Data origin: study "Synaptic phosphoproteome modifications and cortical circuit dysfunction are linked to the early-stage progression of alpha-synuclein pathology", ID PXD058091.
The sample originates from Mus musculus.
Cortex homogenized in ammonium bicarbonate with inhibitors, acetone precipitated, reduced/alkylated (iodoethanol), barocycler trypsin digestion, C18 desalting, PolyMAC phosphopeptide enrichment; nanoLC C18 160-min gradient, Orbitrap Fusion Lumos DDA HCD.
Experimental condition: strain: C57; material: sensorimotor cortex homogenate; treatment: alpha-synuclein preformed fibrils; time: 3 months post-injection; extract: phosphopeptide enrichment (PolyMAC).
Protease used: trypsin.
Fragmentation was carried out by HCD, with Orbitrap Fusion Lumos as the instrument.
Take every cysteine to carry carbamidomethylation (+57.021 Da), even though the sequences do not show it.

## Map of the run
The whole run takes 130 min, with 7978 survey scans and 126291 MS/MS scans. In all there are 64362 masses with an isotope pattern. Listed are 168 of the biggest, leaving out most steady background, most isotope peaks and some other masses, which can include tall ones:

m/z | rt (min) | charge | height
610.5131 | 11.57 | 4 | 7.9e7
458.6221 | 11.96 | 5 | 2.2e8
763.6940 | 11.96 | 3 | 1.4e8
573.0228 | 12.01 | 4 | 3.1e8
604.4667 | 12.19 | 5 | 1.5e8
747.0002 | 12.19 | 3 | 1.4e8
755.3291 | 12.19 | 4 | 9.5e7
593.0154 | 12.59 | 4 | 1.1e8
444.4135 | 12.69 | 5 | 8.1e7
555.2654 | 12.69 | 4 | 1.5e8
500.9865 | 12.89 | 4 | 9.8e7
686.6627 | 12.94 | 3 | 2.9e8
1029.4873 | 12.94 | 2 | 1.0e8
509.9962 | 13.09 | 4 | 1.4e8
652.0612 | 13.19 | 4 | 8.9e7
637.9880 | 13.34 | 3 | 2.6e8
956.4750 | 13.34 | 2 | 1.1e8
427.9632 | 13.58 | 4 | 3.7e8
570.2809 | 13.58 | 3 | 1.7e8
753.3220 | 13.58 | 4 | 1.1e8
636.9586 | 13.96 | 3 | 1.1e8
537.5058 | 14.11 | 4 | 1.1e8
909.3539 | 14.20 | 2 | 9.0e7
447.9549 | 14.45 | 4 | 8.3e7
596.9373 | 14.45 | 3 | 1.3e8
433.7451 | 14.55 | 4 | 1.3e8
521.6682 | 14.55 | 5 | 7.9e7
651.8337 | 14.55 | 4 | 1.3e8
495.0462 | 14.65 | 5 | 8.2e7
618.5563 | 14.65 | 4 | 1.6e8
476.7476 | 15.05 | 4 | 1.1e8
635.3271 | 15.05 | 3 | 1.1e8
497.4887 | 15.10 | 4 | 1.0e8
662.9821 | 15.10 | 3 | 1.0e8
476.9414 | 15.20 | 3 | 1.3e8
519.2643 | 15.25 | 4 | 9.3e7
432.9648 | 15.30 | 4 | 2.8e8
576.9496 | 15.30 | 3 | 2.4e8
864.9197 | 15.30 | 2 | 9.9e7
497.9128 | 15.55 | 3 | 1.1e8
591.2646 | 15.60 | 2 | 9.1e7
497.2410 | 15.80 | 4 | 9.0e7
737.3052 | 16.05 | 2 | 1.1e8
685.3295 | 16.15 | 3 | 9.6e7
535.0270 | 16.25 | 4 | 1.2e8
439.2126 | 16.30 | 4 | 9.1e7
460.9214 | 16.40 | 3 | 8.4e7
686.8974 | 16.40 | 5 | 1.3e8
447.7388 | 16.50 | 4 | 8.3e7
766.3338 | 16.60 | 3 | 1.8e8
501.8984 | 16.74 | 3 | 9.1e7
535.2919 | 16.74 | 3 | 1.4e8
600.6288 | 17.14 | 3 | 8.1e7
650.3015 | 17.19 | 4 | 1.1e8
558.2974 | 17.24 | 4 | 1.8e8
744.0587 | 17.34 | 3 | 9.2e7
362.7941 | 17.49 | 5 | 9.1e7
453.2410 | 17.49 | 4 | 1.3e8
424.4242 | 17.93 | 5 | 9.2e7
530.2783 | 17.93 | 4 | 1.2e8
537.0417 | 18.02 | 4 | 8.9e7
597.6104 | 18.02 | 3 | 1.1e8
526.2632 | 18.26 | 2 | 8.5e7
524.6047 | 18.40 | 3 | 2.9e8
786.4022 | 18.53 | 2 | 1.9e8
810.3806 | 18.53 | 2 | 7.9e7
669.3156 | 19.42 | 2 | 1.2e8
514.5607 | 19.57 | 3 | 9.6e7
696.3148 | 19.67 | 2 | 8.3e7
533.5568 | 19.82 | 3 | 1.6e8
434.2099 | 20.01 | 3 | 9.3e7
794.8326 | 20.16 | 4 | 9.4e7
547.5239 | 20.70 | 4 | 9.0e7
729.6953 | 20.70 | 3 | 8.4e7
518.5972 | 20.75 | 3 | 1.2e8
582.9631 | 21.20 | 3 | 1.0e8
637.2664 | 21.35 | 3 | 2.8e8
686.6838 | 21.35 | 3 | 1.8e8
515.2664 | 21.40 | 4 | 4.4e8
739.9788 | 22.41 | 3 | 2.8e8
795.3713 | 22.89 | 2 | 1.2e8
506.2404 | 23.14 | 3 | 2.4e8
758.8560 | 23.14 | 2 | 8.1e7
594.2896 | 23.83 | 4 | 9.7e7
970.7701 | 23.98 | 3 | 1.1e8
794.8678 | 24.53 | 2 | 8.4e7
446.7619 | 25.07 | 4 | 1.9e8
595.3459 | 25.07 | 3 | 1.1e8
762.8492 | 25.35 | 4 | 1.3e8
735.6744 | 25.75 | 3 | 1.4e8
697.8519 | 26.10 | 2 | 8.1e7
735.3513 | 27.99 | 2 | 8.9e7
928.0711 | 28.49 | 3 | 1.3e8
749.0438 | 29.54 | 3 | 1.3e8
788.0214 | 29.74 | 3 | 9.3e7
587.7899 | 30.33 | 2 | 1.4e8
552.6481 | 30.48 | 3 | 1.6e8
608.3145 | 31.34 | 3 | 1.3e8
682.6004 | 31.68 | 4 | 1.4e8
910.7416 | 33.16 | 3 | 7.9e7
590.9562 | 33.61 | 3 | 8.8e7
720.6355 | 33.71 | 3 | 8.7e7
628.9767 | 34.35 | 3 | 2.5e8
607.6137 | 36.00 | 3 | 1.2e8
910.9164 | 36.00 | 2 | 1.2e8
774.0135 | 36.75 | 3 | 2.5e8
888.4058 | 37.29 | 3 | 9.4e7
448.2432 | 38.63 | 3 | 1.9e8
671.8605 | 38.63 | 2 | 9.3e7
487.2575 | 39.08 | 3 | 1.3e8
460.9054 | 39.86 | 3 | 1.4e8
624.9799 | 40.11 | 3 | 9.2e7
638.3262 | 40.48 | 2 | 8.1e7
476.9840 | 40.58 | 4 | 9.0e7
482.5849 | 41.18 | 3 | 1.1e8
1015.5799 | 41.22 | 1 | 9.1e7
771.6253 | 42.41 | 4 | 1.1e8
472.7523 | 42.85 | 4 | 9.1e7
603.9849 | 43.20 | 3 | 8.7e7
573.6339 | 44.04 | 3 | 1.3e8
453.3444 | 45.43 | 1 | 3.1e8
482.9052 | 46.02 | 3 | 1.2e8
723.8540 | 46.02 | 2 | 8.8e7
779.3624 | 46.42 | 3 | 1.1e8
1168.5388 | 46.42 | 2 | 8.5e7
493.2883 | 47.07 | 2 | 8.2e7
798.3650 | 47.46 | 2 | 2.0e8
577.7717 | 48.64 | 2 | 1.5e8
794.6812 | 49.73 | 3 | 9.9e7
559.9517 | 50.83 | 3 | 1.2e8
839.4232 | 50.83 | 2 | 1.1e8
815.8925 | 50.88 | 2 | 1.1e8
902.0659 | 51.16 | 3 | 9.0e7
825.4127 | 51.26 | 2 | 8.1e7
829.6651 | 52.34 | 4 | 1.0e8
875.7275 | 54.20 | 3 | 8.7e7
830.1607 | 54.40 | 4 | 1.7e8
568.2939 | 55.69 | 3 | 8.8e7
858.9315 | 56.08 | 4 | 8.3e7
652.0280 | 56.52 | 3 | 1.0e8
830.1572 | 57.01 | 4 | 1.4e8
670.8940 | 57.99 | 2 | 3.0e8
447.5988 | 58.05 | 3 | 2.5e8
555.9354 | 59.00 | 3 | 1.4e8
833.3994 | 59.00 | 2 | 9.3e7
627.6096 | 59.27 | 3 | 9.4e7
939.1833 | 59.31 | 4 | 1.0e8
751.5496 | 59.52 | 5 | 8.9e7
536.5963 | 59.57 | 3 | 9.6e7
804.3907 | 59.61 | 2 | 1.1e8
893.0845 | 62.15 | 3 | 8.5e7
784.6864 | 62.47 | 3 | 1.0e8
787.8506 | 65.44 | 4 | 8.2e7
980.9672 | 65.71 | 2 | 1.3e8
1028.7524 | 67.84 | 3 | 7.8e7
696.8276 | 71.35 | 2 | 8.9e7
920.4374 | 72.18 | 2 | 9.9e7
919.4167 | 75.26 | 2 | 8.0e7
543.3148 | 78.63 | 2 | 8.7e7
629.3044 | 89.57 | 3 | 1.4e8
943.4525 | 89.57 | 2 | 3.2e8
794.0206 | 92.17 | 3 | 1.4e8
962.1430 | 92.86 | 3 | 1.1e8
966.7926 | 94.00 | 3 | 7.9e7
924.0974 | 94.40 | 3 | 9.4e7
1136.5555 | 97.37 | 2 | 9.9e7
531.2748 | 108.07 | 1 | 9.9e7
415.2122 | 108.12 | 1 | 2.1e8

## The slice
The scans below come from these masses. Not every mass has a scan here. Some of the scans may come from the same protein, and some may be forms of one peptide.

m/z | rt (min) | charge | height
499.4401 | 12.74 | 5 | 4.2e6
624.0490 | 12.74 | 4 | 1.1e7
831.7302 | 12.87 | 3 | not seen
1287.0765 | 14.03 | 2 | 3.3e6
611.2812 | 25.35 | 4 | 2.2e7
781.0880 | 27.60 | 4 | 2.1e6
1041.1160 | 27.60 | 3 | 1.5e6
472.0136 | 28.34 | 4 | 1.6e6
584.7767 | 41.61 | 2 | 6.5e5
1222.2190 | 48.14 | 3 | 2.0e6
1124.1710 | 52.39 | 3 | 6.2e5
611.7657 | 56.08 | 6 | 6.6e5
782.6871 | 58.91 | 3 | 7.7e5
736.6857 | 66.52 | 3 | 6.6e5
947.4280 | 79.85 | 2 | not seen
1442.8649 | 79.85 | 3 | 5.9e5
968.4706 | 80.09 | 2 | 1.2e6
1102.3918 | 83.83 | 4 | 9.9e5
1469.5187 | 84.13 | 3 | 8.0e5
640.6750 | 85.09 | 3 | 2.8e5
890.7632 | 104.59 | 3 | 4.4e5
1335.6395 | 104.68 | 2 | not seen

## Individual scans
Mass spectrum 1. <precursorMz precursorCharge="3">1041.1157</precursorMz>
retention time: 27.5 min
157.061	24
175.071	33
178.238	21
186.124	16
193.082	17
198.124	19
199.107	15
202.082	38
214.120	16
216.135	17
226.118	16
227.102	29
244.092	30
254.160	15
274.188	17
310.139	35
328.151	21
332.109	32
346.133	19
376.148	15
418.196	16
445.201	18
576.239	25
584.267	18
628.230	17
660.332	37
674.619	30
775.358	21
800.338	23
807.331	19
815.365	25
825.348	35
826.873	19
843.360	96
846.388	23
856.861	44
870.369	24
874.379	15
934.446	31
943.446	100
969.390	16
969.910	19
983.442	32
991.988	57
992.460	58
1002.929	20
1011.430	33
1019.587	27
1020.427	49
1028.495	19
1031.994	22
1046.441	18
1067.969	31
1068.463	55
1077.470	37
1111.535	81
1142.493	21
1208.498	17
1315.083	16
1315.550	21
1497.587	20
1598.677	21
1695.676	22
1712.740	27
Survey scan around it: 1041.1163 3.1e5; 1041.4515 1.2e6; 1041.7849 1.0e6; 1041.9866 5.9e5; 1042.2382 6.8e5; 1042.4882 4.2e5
Annotation:
b8: 843.36
b10: 1068.46
b19++: 1020.43
b16++: 856.86
b6++: 310.14
b8-H2O: 825.35
y2-H2O: 175.07
b19-H2O++: 1011.43
b20-H2O++: 1067.97
b16: 1712.74
a8: 815.37
b16-NH3: 1695.68
b15: 1598.68
b21++: 1142.49
internal-PET: 328.15
b18++: 969.91
b2-H2O: 198.12
internal-PQKDD: 584.27
b2: 216.14
y23++: 1208.50
y2: 193.08
b25++: 1315.08
b4: 418.20
y10: 969.39
b2-NH3: 199.11
y4-H2O: 376.15
Top hit: SKSDNSSHPQKDDGDNPETIMSSGNVNSSS (confidence 0.90)
From: Sphingosine 1-phosphate receptor 1 (S1pr1, O08530)

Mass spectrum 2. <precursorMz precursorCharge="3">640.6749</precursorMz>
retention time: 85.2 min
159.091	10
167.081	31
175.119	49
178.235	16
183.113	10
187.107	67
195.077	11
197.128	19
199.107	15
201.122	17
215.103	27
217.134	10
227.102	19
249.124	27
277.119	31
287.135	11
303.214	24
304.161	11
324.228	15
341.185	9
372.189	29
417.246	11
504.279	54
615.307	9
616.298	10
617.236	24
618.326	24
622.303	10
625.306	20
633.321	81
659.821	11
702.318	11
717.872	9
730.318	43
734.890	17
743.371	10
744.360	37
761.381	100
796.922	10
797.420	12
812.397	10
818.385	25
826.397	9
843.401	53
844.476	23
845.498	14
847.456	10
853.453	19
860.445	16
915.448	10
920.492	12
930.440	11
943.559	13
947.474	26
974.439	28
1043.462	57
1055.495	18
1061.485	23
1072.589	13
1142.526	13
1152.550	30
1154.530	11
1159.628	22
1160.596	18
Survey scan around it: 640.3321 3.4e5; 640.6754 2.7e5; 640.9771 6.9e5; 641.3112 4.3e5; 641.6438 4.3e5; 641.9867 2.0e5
Annotation:
b8: 761.38
a2: 187.11
y1: 175.12
b2: 215.10
y5: 618.33
y2: 303.21
y7: 844.48
y10: 1159.63
y16++: 853.45
y9: 1072.59
y8: 943.56
y15++ isotope: 797.42
internal-GTGA: 287.14
b8-H2O: 743.37
y15++: 796.92
y13++: 717.87
Top hit: DVLGTGAFSEVILAEDKR (confidence 0.99)
From: Calcium/calmodulin-dependent protein kinase type 1 (Camk1, Q91YS8)

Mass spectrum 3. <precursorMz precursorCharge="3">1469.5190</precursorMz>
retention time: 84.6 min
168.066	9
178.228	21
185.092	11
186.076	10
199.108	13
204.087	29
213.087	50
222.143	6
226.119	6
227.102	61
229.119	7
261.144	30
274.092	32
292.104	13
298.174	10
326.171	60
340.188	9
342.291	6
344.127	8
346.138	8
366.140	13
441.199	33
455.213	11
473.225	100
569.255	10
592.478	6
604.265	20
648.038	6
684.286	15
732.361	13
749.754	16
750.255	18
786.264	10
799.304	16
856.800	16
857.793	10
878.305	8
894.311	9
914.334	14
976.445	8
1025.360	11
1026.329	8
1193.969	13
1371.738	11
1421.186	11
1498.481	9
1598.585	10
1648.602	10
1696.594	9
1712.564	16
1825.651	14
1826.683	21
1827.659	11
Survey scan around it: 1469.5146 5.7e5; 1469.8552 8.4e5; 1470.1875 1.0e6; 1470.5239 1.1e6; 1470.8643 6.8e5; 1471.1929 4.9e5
Annotation:
y4: 473.23
internal-DLP: 326.17
internal-PEVD: 441.20
y2: 261.14
y5: 604.27
b13++ isotope: 750.26
b13++: 749.75
b15: 1712.56
b15++: 856.80
b16: 1825.65
y6: 732.36
b8: 1025.36
y4-H2O: 455.21
internal-PEVDGA: 569.26
b7: 894.31
b13: 1498.48
internal-LPE: 340.19
y8: 976.45
internal-MPD: 344.13
b3-H2O: 346.14
Top hit: FSEMM[+15.9949]DHMGGDEDVDLPEVDGADDDS[+79.9663]QDS[+79.9663]DDEKMPDLE (confidence 0.40); else FSEM[+15.9949]MDHMGGDEDVDLPEVDGADDDS[+79.9663]QDS[+79.9663]DDEKMPDLE (confidence 0.40); else FSEMMDHM[+15.9949]GGDEDVDLPEVDGADDDS[+79.9663]QDS[+79.9663]DDEKMPDLE (confidence 0.10)
From: Prostaglandin E synthase 3 (Ptges3, Q9R0Q7)

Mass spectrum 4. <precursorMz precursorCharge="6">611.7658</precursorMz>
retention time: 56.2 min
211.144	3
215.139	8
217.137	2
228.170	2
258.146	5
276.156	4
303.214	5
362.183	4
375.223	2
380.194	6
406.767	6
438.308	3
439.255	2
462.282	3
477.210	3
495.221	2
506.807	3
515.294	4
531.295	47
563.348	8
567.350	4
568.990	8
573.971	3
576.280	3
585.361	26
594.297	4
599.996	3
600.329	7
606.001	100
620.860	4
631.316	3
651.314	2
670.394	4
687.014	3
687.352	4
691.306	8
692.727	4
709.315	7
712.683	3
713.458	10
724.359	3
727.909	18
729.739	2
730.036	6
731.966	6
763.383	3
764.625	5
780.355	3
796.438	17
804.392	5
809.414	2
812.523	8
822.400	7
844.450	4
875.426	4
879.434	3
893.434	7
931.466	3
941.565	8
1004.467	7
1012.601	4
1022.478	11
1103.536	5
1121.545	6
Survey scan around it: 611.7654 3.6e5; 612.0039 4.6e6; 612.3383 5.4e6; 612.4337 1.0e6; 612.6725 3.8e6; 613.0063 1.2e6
Annotation:
y2: 303.21
y4++: 258.15
y20+++: 764.63
y4: 515.29
b12++: 631.32
a2: 217.14
Top hit: MLPHAPGVQMQAIPEDAVHEDS[+79.9663]GDEDGEDPDKR (confidence 0.60); else another sequence or form (confidence 0.40)
From: Histone deacetylase 2 (Hdac2, P70288), if the peptide is right
Further peaks fit a co-eluting peptide: ELHDVDLAEVKPLVEK, 3+, precursor 612.00. Ions: y2 276.16, y3 375.22, b3 380.19, b4 495.22, y5 585.36, b6 709.32, y6 713.46, y7 812.52, b7 822.40, b8 893.43, y8 941.57, y9 1012.60, b9 1022.48, b10 1121.55

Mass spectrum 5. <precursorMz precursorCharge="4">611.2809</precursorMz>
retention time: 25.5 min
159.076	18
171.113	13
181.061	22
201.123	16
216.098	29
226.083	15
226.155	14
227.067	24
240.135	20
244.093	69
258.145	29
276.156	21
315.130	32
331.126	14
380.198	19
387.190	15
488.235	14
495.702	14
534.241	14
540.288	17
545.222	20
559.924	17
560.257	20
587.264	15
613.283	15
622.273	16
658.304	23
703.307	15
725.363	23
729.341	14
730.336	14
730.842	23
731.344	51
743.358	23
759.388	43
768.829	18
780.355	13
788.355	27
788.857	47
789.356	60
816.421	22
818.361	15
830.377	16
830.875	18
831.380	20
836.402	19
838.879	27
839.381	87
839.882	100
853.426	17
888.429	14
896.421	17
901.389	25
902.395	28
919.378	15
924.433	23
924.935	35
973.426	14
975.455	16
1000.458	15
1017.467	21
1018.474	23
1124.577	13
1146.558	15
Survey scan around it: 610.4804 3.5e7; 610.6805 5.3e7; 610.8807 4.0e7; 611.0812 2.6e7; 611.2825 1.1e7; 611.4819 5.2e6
Annotation: nothing assigned
Top hit: not identified

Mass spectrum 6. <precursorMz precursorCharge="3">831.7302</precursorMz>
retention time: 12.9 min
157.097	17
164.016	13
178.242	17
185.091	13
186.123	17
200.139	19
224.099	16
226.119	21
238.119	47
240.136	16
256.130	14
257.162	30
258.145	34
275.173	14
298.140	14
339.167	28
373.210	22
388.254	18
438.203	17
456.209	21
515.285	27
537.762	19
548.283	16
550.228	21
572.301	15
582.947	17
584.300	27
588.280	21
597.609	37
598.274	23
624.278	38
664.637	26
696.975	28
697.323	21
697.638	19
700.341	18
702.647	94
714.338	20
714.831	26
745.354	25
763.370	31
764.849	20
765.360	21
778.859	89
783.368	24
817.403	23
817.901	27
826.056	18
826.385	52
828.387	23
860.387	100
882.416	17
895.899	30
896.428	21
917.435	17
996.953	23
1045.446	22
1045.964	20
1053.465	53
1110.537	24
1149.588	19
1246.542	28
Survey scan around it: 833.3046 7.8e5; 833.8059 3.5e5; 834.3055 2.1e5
Annotation:
b8: 860.39
b14++: 778.86
b19++: 1053.47
p-NH3+++ isotope: 826.39
y2-NH3: 258.15
b16++: 895.90
y2-H2O: 257.16
y14++ isotope: 817.90
b7: 745.35
y14++: 817.40
y10++: 598.27
internal-PHAED: 550.23
y19-NH3++: 1045.96
b13++: 714.34
p-NH3+++: 826.06
y3: 388.25
y2: 275.17
Top hit: RTQSSGQDGRPQEEPHAEDLQK (confidence 0.90)
From: Phosphatidylinositol 4-phosphate 5-kinase type-1 gamma (Pip5k1c, O70161)

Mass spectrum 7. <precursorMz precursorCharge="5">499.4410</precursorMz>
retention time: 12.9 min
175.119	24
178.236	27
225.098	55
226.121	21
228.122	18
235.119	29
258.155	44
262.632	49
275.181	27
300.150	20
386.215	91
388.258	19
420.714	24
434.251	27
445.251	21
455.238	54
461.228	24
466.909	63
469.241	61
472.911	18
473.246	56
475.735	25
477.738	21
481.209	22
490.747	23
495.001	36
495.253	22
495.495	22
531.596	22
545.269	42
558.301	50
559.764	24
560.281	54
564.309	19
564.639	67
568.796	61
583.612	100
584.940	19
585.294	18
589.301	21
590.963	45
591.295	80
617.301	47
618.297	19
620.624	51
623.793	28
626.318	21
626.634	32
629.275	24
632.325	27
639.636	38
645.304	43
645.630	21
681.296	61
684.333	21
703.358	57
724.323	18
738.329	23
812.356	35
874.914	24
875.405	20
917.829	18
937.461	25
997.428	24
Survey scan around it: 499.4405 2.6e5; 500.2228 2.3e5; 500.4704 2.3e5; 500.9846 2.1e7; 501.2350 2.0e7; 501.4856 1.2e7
Annotation:
y15+++: 583.61
b3: 386.22
y8++: 469.24
y6: 703.36
b4: 473.25
b4-H2O: 455.24
b5: 560.28
b6: 617.30
b2: 258.16
y17+++: 645.30
y14+++: 545.27
y5: 632.33
y15++: 874.91
y7++: 420.71
a4: 445.25
b6-H2O++: 300.15
y3: 388.26
b4-H2O++: 228.12
Top hit: RTQSSGQDGRPQEEPHAEDLQK (confidence 0.99)
From: Phosphatidylinositol 4-phosphate 5-kinase type-1 gamma (Pip5k1c, O70161)

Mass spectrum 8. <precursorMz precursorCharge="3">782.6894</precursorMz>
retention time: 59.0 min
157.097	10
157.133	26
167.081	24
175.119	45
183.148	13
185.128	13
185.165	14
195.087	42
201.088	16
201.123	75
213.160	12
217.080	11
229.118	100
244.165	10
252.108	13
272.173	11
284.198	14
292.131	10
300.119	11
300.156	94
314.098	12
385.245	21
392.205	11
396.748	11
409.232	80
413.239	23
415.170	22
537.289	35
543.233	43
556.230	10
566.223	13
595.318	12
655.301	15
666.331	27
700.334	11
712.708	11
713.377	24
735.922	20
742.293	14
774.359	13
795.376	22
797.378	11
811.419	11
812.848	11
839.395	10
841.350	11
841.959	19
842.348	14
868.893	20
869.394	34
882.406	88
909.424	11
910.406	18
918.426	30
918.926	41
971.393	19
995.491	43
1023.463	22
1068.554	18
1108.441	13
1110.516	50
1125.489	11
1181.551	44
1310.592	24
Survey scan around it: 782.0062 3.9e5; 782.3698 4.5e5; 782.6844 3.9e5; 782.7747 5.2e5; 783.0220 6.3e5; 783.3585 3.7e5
Annotation:
b2: 229.12
b3: 300.16
y7: 882.41
y3: 409.23
a2: 201.12
y9: 1110.52
y1: 175.12
y10: 1181.55
y8: 995.49
y16-H3PO4++ isotope: 918.93
y4: 537.29
y15-H3PO4++ isotope: 869.39
y16-H3PO4++: 918.43
y5: 666.33
internal-AI-CO: 157.13
y11: 1310.59
b4: 413.24
y6: 795.38
a4: 385.25
y15-H3PO4++: 868.89
internal-EA: 201.09
internal-AIV: 284.20
internal-IV-CO: 185.17
internal-AI: 185.13
internal-IV: 213.16
y3-NH3: 392.21
internal-SE: 217.08
Top hit: VEAIVIS[+79.9663]DEEADLSEEQPHR (confidence 0.99)
From: Zinc finger and BTB domain-containing protein 3 (Zbtb3, Q91X45)

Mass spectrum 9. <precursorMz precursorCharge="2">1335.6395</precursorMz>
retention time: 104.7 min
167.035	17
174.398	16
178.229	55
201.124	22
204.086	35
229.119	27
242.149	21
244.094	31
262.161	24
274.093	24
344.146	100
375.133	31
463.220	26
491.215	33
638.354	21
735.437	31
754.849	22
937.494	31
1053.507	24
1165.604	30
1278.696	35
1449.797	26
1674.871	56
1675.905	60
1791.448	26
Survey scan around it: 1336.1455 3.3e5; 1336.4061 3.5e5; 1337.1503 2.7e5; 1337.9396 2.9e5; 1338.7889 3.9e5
Annotation:
b3: 344.15
y16: 1674.87
y12: 1278.70
b4: 491.22
internal-QD: 244.09
internal-MQD: 375.13
y9: 937.49
y7: 735.44
y11: 1165.60
b2: 229.12
a4: 463.22
a2: 201.12
internal-GAL: 242.15
Top hit: DLDFMQDMPEGLLLDSDTFGALVK (confidence 0.90)
From: Phosphatidylinositol 4-phosphate 5-kinase type-1 gamma (Pip5k1c, O70161)

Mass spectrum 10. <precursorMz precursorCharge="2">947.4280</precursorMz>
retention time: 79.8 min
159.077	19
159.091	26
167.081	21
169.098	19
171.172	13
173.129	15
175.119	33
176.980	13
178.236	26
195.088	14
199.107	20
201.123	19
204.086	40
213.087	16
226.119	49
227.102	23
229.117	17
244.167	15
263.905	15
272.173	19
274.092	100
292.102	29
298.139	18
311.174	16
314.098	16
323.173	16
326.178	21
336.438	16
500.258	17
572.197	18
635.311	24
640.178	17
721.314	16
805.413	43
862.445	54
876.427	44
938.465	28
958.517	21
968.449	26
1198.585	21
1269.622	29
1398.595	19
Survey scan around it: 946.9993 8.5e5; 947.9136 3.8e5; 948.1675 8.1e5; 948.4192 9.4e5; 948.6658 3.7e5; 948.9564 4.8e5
Annotation: nothing assigned
Top hit: unidentified

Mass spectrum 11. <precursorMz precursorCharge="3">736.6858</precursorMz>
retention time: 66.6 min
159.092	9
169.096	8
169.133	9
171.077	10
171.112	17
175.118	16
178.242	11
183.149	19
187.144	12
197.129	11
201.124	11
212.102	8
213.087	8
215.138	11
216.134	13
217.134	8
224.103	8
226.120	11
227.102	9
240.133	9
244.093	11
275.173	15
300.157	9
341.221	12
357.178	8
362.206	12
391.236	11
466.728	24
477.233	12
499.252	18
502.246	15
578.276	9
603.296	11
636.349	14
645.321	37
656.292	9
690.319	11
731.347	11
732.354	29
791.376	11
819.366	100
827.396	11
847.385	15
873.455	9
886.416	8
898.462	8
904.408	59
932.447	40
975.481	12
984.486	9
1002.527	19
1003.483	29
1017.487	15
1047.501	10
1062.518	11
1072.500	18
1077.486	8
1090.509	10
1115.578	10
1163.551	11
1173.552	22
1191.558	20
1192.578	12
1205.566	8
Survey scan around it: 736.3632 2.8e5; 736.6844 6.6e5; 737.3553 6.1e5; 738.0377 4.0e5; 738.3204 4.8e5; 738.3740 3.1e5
Annotation:
b7: 819.37
y9: 904.41
b8: 932.45
y6: 645.32
b9: 1003.48
y7: 732.35
b8++: 466.73
b11-H2O: 1173.55
b11: 1191.56
internal-PADSK: 499.25
b10-H2O: 1072.50
internal-LG: 171.11
y10: 1017.49
y8: 847.39
y2: 275.17
b9++: 502.25
internal-SK: 216.13
internal-TL-CO: 187.14
y4: 477.23
y3: 362.21
internal-TL: 215.14
internal-TL-H2O: 197.13
b5: 603.30
a10: 1062.52
b6: 690.32
b10: 1090.51
y12: 1205.57
internal-PA: 169.10
Top hit: DRPSFSEIASTLGDSPADSKQ (confidence 0.99)
From: Inactive tyrosine-protein kinase 7 (Ptk7, Q8BKG3)

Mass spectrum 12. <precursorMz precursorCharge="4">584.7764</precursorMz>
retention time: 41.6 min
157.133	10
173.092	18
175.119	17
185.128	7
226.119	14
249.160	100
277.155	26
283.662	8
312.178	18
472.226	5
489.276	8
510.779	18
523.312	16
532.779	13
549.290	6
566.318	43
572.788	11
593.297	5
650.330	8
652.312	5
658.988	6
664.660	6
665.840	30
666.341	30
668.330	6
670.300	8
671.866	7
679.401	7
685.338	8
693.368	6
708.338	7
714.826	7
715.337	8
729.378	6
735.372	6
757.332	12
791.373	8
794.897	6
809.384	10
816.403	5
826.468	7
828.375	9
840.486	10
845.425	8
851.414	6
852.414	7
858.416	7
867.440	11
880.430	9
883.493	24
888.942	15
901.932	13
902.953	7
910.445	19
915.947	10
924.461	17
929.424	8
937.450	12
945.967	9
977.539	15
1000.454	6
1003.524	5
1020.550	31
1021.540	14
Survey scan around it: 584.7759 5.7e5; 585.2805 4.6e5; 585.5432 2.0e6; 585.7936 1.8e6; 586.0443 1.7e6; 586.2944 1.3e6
Annotation:
y11-H3PO4++ isotope: 666.34
y11-H3PO4++: 665.84
y1: 175.12
y9-H3PO4++: 572.79
a2: 157.13
b8: 809.38
y5: 685.34
b8-H2O: 791.37
y11++: 714.83
b2: 185.13
y7-H3PO4 isotope: 852.41
b7: 708.34
y7-H3PO4: 851.41
b6: 593.30
Top hit: ALVHDGDTVSVHRPS[+79.9663]FYAER (confidence 0.85); else ALVHDGDTVS[+79.9663]VHRPSFYAER (confidence 0.05)
From: Phosphatidylinositol 4-phosphate 5-kinase type-1 gamma (Pip5k1c, O70161)

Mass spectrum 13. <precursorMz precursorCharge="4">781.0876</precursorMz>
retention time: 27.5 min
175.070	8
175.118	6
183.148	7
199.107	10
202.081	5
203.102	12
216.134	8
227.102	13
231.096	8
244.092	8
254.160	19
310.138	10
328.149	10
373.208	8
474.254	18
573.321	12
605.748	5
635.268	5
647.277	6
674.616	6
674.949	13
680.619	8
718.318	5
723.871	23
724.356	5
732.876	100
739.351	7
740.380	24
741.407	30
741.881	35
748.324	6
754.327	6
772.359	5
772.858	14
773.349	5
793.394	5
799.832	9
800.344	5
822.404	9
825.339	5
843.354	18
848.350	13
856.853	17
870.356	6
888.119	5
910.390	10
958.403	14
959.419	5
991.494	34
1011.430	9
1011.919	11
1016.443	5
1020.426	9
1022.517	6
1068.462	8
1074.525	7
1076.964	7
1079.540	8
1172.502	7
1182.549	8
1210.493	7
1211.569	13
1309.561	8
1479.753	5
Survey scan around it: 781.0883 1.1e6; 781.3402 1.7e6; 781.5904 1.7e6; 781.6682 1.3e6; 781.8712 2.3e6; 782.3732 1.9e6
Same neutral mass as scan 1, in a different charge state and at about the same time. The peaks in common include that scan's b2, b6++, b8, b10, b16++ and b19++.
Annotation:
b8: 843.35
b16++: 856.85
b16-NH3++: 848.35
b19-NH3++: 1011.92
internal-PET: 328.15
b6++: 310.14
b2-NH3: 199.11
b19++: 1020.43
b15++: 799.83
b19-H2O++: 1011.43
b10: 1068.46
b19+++: 680.62
y2-H2O: 175.07
b2: 216.13
b20++: 1076.96
b8-H2O: 825.34
b20+++: 718.32
Top hit: SKSDNSSHPQKDDGDNPETIMSSGNVNSSS (confidence 0.90)
From: Sphingosine 1-phosphate receptor 1 (S1pr1, O08530)

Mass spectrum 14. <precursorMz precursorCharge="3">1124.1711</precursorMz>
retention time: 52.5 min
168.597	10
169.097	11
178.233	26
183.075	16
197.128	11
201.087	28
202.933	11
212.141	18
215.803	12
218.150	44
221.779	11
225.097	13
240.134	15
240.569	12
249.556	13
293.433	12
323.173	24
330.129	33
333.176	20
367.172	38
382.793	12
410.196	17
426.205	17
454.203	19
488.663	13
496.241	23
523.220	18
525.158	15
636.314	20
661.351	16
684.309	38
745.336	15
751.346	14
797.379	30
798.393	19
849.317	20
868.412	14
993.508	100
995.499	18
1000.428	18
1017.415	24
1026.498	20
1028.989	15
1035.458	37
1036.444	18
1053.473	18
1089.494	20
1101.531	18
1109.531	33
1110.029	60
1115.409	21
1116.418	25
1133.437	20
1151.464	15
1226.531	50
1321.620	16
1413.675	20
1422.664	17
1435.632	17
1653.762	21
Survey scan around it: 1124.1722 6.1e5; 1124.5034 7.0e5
Annotation:
y9: 993.51
y21++: 1110.03
y2: 218.15
b3: 367.17
y6: 684.31
y7: 797.38
internal-PPQ: 323.17
y4: 496.24
y15: 1653.76
b6-H3PO4: 636.31
y3: 333.18
b10-H2O: 1133.44
b7: 849.32
b4: 454.20
b10-H3PO4: 1053.47
b5-H3PO4: 523.22
y16-NH3++: 868.41
b7-H3PO4: 751.35
internal-HS: 225.10
internal-PV: 197.13
Top hit: TQHSS[+79.9663]LDQSSPPQSGVSASYN[+0.9840]HPVLGMYDAK picked at isotope +1 (confidence 0.55); else TQHSS[+79.9663]LDQSSPPQSGVSASYNHPVLGMYDAK picked at isotope +2 (confidence 0.25); else another sequence or form (confidence 0.20)
From: Histone deacetylase 4 (Hdac4, Q6NZM9)

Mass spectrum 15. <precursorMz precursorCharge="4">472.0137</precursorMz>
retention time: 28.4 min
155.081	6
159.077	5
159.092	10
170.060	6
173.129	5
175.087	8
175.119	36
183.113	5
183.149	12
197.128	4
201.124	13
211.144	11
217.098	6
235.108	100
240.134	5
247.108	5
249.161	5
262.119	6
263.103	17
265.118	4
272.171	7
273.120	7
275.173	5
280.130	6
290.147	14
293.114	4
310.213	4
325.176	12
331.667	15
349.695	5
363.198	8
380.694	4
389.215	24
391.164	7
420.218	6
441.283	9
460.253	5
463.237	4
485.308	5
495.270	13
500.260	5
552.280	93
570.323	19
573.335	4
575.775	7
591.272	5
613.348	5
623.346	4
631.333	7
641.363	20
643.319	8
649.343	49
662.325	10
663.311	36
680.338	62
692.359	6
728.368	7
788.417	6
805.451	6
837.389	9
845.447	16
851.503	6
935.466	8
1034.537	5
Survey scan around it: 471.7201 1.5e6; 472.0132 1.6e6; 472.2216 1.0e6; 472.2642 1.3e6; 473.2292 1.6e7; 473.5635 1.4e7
Annotation:
y6: 552.28
y7: 649.34
b7: 641.36
b6: 570.32
y5: 495.27
y7++: 325.18
b5: 441.28
y10: 935.47
b9: 851.50
y11: 1034.54
b2-NH3: 183.11
b3-NH3: 240.13
b7-H2O: 623.35
internal-PLV: 310.21
y8-NH3++: 380.69
Top hit: KAGLAEAPLVTGQPGPGHGK (confidence 0.90)
From: Phosphatidylinositol 4-phosphate 5-kinase type-1 gamma (Pip5k1c, O70161)

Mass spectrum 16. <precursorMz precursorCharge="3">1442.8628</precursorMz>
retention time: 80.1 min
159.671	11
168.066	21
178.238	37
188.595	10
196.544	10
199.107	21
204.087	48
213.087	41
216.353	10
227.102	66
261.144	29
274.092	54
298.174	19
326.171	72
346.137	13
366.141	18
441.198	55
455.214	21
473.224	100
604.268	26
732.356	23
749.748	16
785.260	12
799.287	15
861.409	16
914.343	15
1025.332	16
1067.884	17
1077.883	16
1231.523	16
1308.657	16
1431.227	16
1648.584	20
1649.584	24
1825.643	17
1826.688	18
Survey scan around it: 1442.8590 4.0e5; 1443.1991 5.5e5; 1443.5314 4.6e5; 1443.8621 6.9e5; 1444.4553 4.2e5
Annotation:
y4: 473.22
internal-DLP: 326.17
internal-PEVD: 441.20
y2: 261.14
y5: 604.27
b15-CH4SO isotope: 1649.58
y6: 732.36
y4-H2O: 455.21
b15-CH4SO: 1648.58
b16: 1825.64
b8: 1025.33
y7: 861.41
b13++: 749.75
b14++: 799.29
b3-H2O: 346.14
Top hit: FSEM[+15.9949]MDHMGGDEDVDLPEVDGADDDSQDS[+79.9663]DDEKMPDLE (confidence 0.20); else FSEMMDHM[+15.9949]GGDEDVDLPEVDGADDDS[+79.9663]QDSDDEKMPDLE (confidence 0.15); else FSEMM[+15.9949]DHMGGDEDVDLPEVDGADDDS[+79.9663]QDSDDEKMPDLE (confidence 0.10); else FSEM[+15.9949]MDHMGGDEDVDLPEVDGADDDS[+79.9663]QDSDDEKMPDLE (confidence 0.10); else another sequence or form (confidence 0.45)
From: Prostaglandin E synthase 3 (Ptges3, Q9R0Q7), if the peptide is right

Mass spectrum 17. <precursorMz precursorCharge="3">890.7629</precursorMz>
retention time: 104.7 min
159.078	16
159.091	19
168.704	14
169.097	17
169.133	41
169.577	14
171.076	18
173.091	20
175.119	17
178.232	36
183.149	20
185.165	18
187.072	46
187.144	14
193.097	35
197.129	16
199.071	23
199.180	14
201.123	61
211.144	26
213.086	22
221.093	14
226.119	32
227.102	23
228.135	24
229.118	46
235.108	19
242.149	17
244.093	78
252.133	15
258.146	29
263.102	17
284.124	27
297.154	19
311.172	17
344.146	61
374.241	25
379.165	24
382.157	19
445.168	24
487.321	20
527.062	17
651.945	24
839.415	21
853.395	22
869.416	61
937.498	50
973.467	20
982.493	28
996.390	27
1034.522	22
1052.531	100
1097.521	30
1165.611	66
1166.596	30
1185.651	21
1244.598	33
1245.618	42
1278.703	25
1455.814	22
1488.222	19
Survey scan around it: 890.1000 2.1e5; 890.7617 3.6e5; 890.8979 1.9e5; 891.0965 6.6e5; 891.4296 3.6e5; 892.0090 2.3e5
The same neutral mass as scan 9, in a different charge state and at about the same time. Recurring here: scan 9's b2, b3, y9, y11 and y12.
Annotation:
y10: 1052.53
y11: 1165.61
a2: 201.12
b3: 344.15
y9: 937.50
b2: 229.12
b8: 996.39
internal-PEG: 284.12
y12: 1278.70
y10-H2O: 1034.52
y5: 487.32
internal-GAL: 242.15
Top hit: DLDFMQDMPEGLLLDSDTFGALVK (confidence 0.90)
From: Phosphatidylinositol 4-phosphate 5-kinase type-1 gamma (Pip5k1c, O70161)
Further peaks fit a co-eluting peptide: DAGYEFDICFTSVQK, 2+, precursor 890.40. Ions: b2 187.07, b3 244.09, y3 374.24, y7 869.42, y10 1244.60

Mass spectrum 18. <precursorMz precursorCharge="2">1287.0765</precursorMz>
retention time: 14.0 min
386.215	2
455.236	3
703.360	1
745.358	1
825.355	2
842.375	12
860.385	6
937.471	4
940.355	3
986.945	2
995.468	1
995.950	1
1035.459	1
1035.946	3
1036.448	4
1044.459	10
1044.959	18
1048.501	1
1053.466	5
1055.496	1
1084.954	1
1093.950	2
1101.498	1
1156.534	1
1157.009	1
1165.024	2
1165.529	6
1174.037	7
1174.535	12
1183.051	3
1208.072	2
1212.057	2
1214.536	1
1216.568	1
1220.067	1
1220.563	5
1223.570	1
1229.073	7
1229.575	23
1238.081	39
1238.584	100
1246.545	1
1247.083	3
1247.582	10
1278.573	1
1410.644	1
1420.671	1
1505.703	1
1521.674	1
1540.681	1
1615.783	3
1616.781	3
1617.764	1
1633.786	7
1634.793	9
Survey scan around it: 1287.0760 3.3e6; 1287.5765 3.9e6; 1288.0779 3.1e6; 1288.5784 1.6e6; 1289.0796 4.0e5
Annotation:
p-H3PO4++ isotope: 1238.58
p-H3PO4++: 1238.08
b19-H3PO4++ isotope: 1044.96
b8-H3PO4: 842.38
b19-H3PO4++: 1044.46
y14 isotope: 1634.79
y14: 1633.79
y8: 937.47
b18++ isotope: 1036.45
y14-NH3: 1616.78
b8: 940.36
b4-H3PO4: 455.24
y14-H2O: 1615.78
b18++: 1035.95
b21-H3PO4++: 1165.02
b18-H3PO4++: 986.95
b3: 386.22
b10-H3PO4: 1055.50
p-NH3++: 1278.57
y12: 1420.67
y9-H2O: 1048.50
y6: 703.36
b19-NH3++: 1084.95
Top hit: RTQS[+79.9663]SGQDGRPQEEPHAEDLQK (confidence 0.60); else RTQSS[+79.9663]GQDGRPQEEPHAEDLQK (confidence 0.25); else another sequence or form (confidence 0.15)
From: Phosphatidylinositol 4-phosphate 5-kinase type-1 gamma (Pip5k1c, O70161)

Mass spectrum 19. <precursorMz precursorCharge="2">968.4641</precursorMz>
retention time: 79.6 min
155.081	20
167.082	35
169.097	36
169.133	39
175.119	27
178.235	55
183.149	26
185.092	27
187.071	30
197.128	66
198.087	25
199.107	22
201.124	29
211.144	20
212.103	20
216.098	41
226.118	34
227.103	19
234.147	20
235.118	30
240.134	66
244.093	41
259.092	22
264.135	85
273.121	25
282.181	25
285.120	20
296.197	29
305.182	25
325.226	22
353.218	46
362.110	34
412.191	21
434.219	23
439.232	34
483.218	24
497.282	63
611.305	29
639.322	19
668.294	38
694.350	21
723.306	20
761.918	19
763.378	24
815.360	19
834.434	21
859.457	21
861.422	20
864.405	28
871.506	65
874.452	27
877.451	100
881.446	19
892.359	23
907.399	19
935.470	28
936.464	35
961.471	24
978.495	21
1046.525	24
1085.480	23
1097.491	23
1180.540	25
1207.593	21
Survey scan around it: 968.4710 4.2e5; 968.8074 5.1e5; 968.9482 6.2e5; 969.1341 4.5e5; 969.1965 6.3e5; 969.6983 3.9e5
Annotation: nothing assigned
Top hit: no peptide assigned

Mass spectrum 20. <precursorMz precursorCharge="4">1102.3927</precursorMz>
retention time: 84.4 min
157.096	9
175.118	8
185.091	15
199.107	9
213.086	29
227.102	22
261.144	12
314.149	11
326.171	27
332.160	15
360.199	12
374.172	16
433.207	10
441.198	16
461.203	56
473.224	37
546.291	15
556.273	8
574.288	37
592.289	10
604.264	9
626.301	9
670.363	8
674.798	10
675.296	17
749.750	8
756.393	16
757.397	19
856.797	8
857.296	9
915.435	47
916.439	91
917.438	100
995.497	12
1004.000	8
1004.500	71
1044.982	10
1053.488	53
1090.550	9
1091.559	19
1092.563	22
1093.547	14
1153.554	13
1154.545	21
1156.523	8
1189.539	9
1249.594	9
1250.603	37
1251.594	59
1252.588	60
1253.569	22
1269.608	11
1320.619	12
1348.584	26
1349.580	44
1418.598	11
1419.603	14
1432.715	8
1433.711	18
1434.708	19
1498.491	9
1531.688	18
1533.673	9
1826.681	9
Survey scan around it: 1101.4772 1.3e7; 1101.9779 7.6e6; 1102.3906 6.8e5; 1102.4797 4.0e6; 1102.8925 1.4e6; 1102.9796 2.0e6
Annotation:
y4: 473.22
y2: 261.14
b15++ isotope: 857.30
y5: 604.26
b13: 1498.49
b13++: 749.75
b15++: 856.80
Top hit: FSEM[+15.9949]MDHMGGDEDVDLPEVDGADDDS[+79.9663]QDS[+79.9663]DDEKMPDLE (confidence 0.25); else FSEMM[+15.9949]DHMGGDEDVDLPEVDGADDDS[+79.9663]QDS[+79.9663]DDEKMPDLE (confidence 0.20); else FSEMMDHM[+15.9949]GGDEDVDLPEVDGADDDS[+79.9663]QDS[+79.9663]DDEKMPDLE (confidence 0.15); else another sequence or form (confidence 0.40)
From: Prostaglandin E synthase 3 (Ptges3, Q9R0Q7), if the peptide is right

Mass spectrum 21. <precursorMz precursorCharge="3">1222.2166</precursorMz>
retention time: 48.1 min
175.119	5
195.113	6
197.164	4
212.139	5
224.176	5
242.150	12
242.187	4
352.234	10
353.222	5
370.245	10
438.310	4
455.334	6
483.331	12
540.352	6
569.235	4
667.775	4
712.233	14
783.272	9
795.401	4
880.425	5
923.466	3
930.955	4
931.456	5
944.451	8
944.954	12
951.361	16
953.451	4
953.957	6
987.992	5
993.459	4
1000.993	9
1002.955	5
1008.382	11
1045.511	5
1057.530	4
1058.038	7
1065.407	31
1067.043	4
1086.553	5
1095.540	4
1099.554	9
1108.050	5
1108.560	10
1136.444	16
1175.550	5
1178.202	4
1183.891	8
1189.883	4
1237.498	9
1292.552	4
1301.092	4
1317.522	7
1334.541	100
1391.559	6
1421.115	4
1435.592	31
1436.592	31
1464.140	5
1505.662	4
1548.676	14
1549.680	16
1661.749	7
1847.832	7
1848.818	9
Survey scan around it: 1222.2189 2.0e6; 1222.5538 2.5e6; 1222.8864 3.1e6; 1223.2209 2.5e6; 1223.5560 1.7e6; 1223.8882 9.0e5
Annotation:
y13: 1334.54
y10: 1065.41
y14 isotope: 1436.59
y14: 1435.59
y15 isotope: 1549.68
y11: 1136.44
y8: 951.36
y5: 712.23
y15: 1548.68
internal-LQ: 242.15
b4: 483.33
y9: 1008.38
b3-H2O: 352.23
b3: 370.25
y12: 1237.50
y6: 783.27
y13-NH3: 1317.52
y18: 1847.83
y16: 1661.75
b5: 540.35
b19-H3PO4++ isotope: 953.96
a4: 455.33
b3-NH3: 353.22
b2-H2O: 224.18
y1: 175.12
b19-H3PO4++: 953.45
y13++: 667.78
b2: 242.19
Top hit: KLQLGTS[+79.9663]QEGQGQTGSHGELLTPTAGGPAAGCCCR (confidence 0.35); else KLQLGTSQEGQGQTGS[+79.9663]HGELLTPTAGGPAAGCCCR (confidence 0.25); else KLQLGT[+79.9663]SQEGQGQTGSHGELLTPTAGGPAAGCCCR (confidence 0.20); else KLQLGTSQEGQGQT[+79.9663]GSHGELLTPTAGGPAAGCCCR (confidence 0.20)
From: Calcium/calmodulin-dependent protein kinase type 1 (Camk1, Q91YS8)

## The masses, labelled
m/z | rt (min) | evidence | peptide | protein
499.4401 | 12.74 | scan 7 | RTQSSGQDGRPQEEPHAEDLQK | Pip5k1c
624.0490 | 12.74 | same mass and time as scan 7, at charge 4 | RTQSSGQDGRPQEEPHAEDLQK | Pip5k1c
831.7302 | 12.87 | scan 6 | RTQSSGQDGRPQEEPHAEDLQK | Pip5k1c
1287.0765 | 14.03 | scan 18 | RTQS[+79.9663]SGQDGRPQEEPHAEDLQK (site uncertain) | Pip5k1c
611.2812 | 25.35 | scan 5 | unlabelled | -
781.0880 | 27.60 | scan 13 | SKSDNSSHPQKDDGDNPETIMSSGNVNSSS | S1pr1
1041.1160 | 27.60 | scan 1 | SKSDNSSHPQKDDGDNPETIMSSGNVNSSS | S1pr1
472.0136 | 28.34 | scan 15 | KAGLAEAPLVTGQPGPGHGK | Pip5k1c
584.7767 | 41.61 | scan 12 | ALVHDGDTVSVHRPS[+79.9663]FYAER (site uncertain) | Pip5k1c
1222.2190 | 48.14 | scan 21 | KLQLGTS[+79.9663]QEGQGQTGSHGELLTPTAGGPAAGCCCR (site uncertain) | Camk1
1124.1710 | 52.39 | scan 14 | TQHSS[+79.9663]LDQSSPPQSGVSASYN[+0.9840]HPVLGMYDAK picked at isotope +1 (uncertain) | Hdac4
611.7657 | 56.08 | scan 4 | MLPHAPGVQMQAIPEDAVHEDS[+79.9663]GDEDGEDPDKR (uncertain) | Hdac2, if the peptide is right
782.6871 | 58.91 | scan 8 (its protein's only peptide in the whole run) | VEAIVIS[+79.9663]DEEADLSEEQPHR | Zbtb3 (rests on one peptide)
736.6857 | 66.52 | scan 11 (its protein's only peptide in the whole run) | DRPSFSEIASTLGDSPADSKQ | Ptk7 (rests on one peptide)
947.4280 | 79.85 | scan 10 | unlabelled | -
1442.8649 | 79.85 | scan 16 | FSEM[+15.9949]MDHMGGDEDVDLPEVDGADDDSQDS[+79.9663]DDEKMPDLE (only a guess) | Ptges3, if the peptide is right
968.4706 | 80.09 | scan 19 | unlabelled | -
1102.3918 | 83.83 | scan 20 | FSEM[+15.9949]MDHMGGDEDVDLPEVDGADDDS[+79.9663]QDS[+79.9663]DDEKMPDLE (only a guess) | Ptges3, if the peptide is right
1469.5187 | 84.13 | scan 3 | FSEMM[+15.9949]DHMGGDEDVDLPEVDGADDDS[+79.9663]QDS[+79.9663]DDEKMPDLE (site uncertain) | Ptges3
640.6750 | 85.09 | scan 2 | DVLGTGAFSEVILAEDKR | Camk1
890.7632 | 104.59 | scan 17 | DLDFMQDMPEGLLLDSDTFGALVK | Pip5k1c
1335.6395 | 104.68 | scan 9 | DLDFMQDMPEGLLLDSDTFGALVK | Pip5k1c

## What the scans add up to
- Scans 2 and 21: 2 peptides of Calcium/calmodulin-dependent protein kinase type 1 (Camk1, Q91YS8). These scans cover residues 24-41 and 318-352 of its 374 residues.
- Scans 6, 7, 9, 12, 15, 17 and 18: 4 peptides of Phosphatidylinositol 4-phosphate 5-kinase type-1 gamma (Pip5k1c, O70161). These scans cover residues 37-56, 277-300, 415-434 and 551-572 of its 661 residues.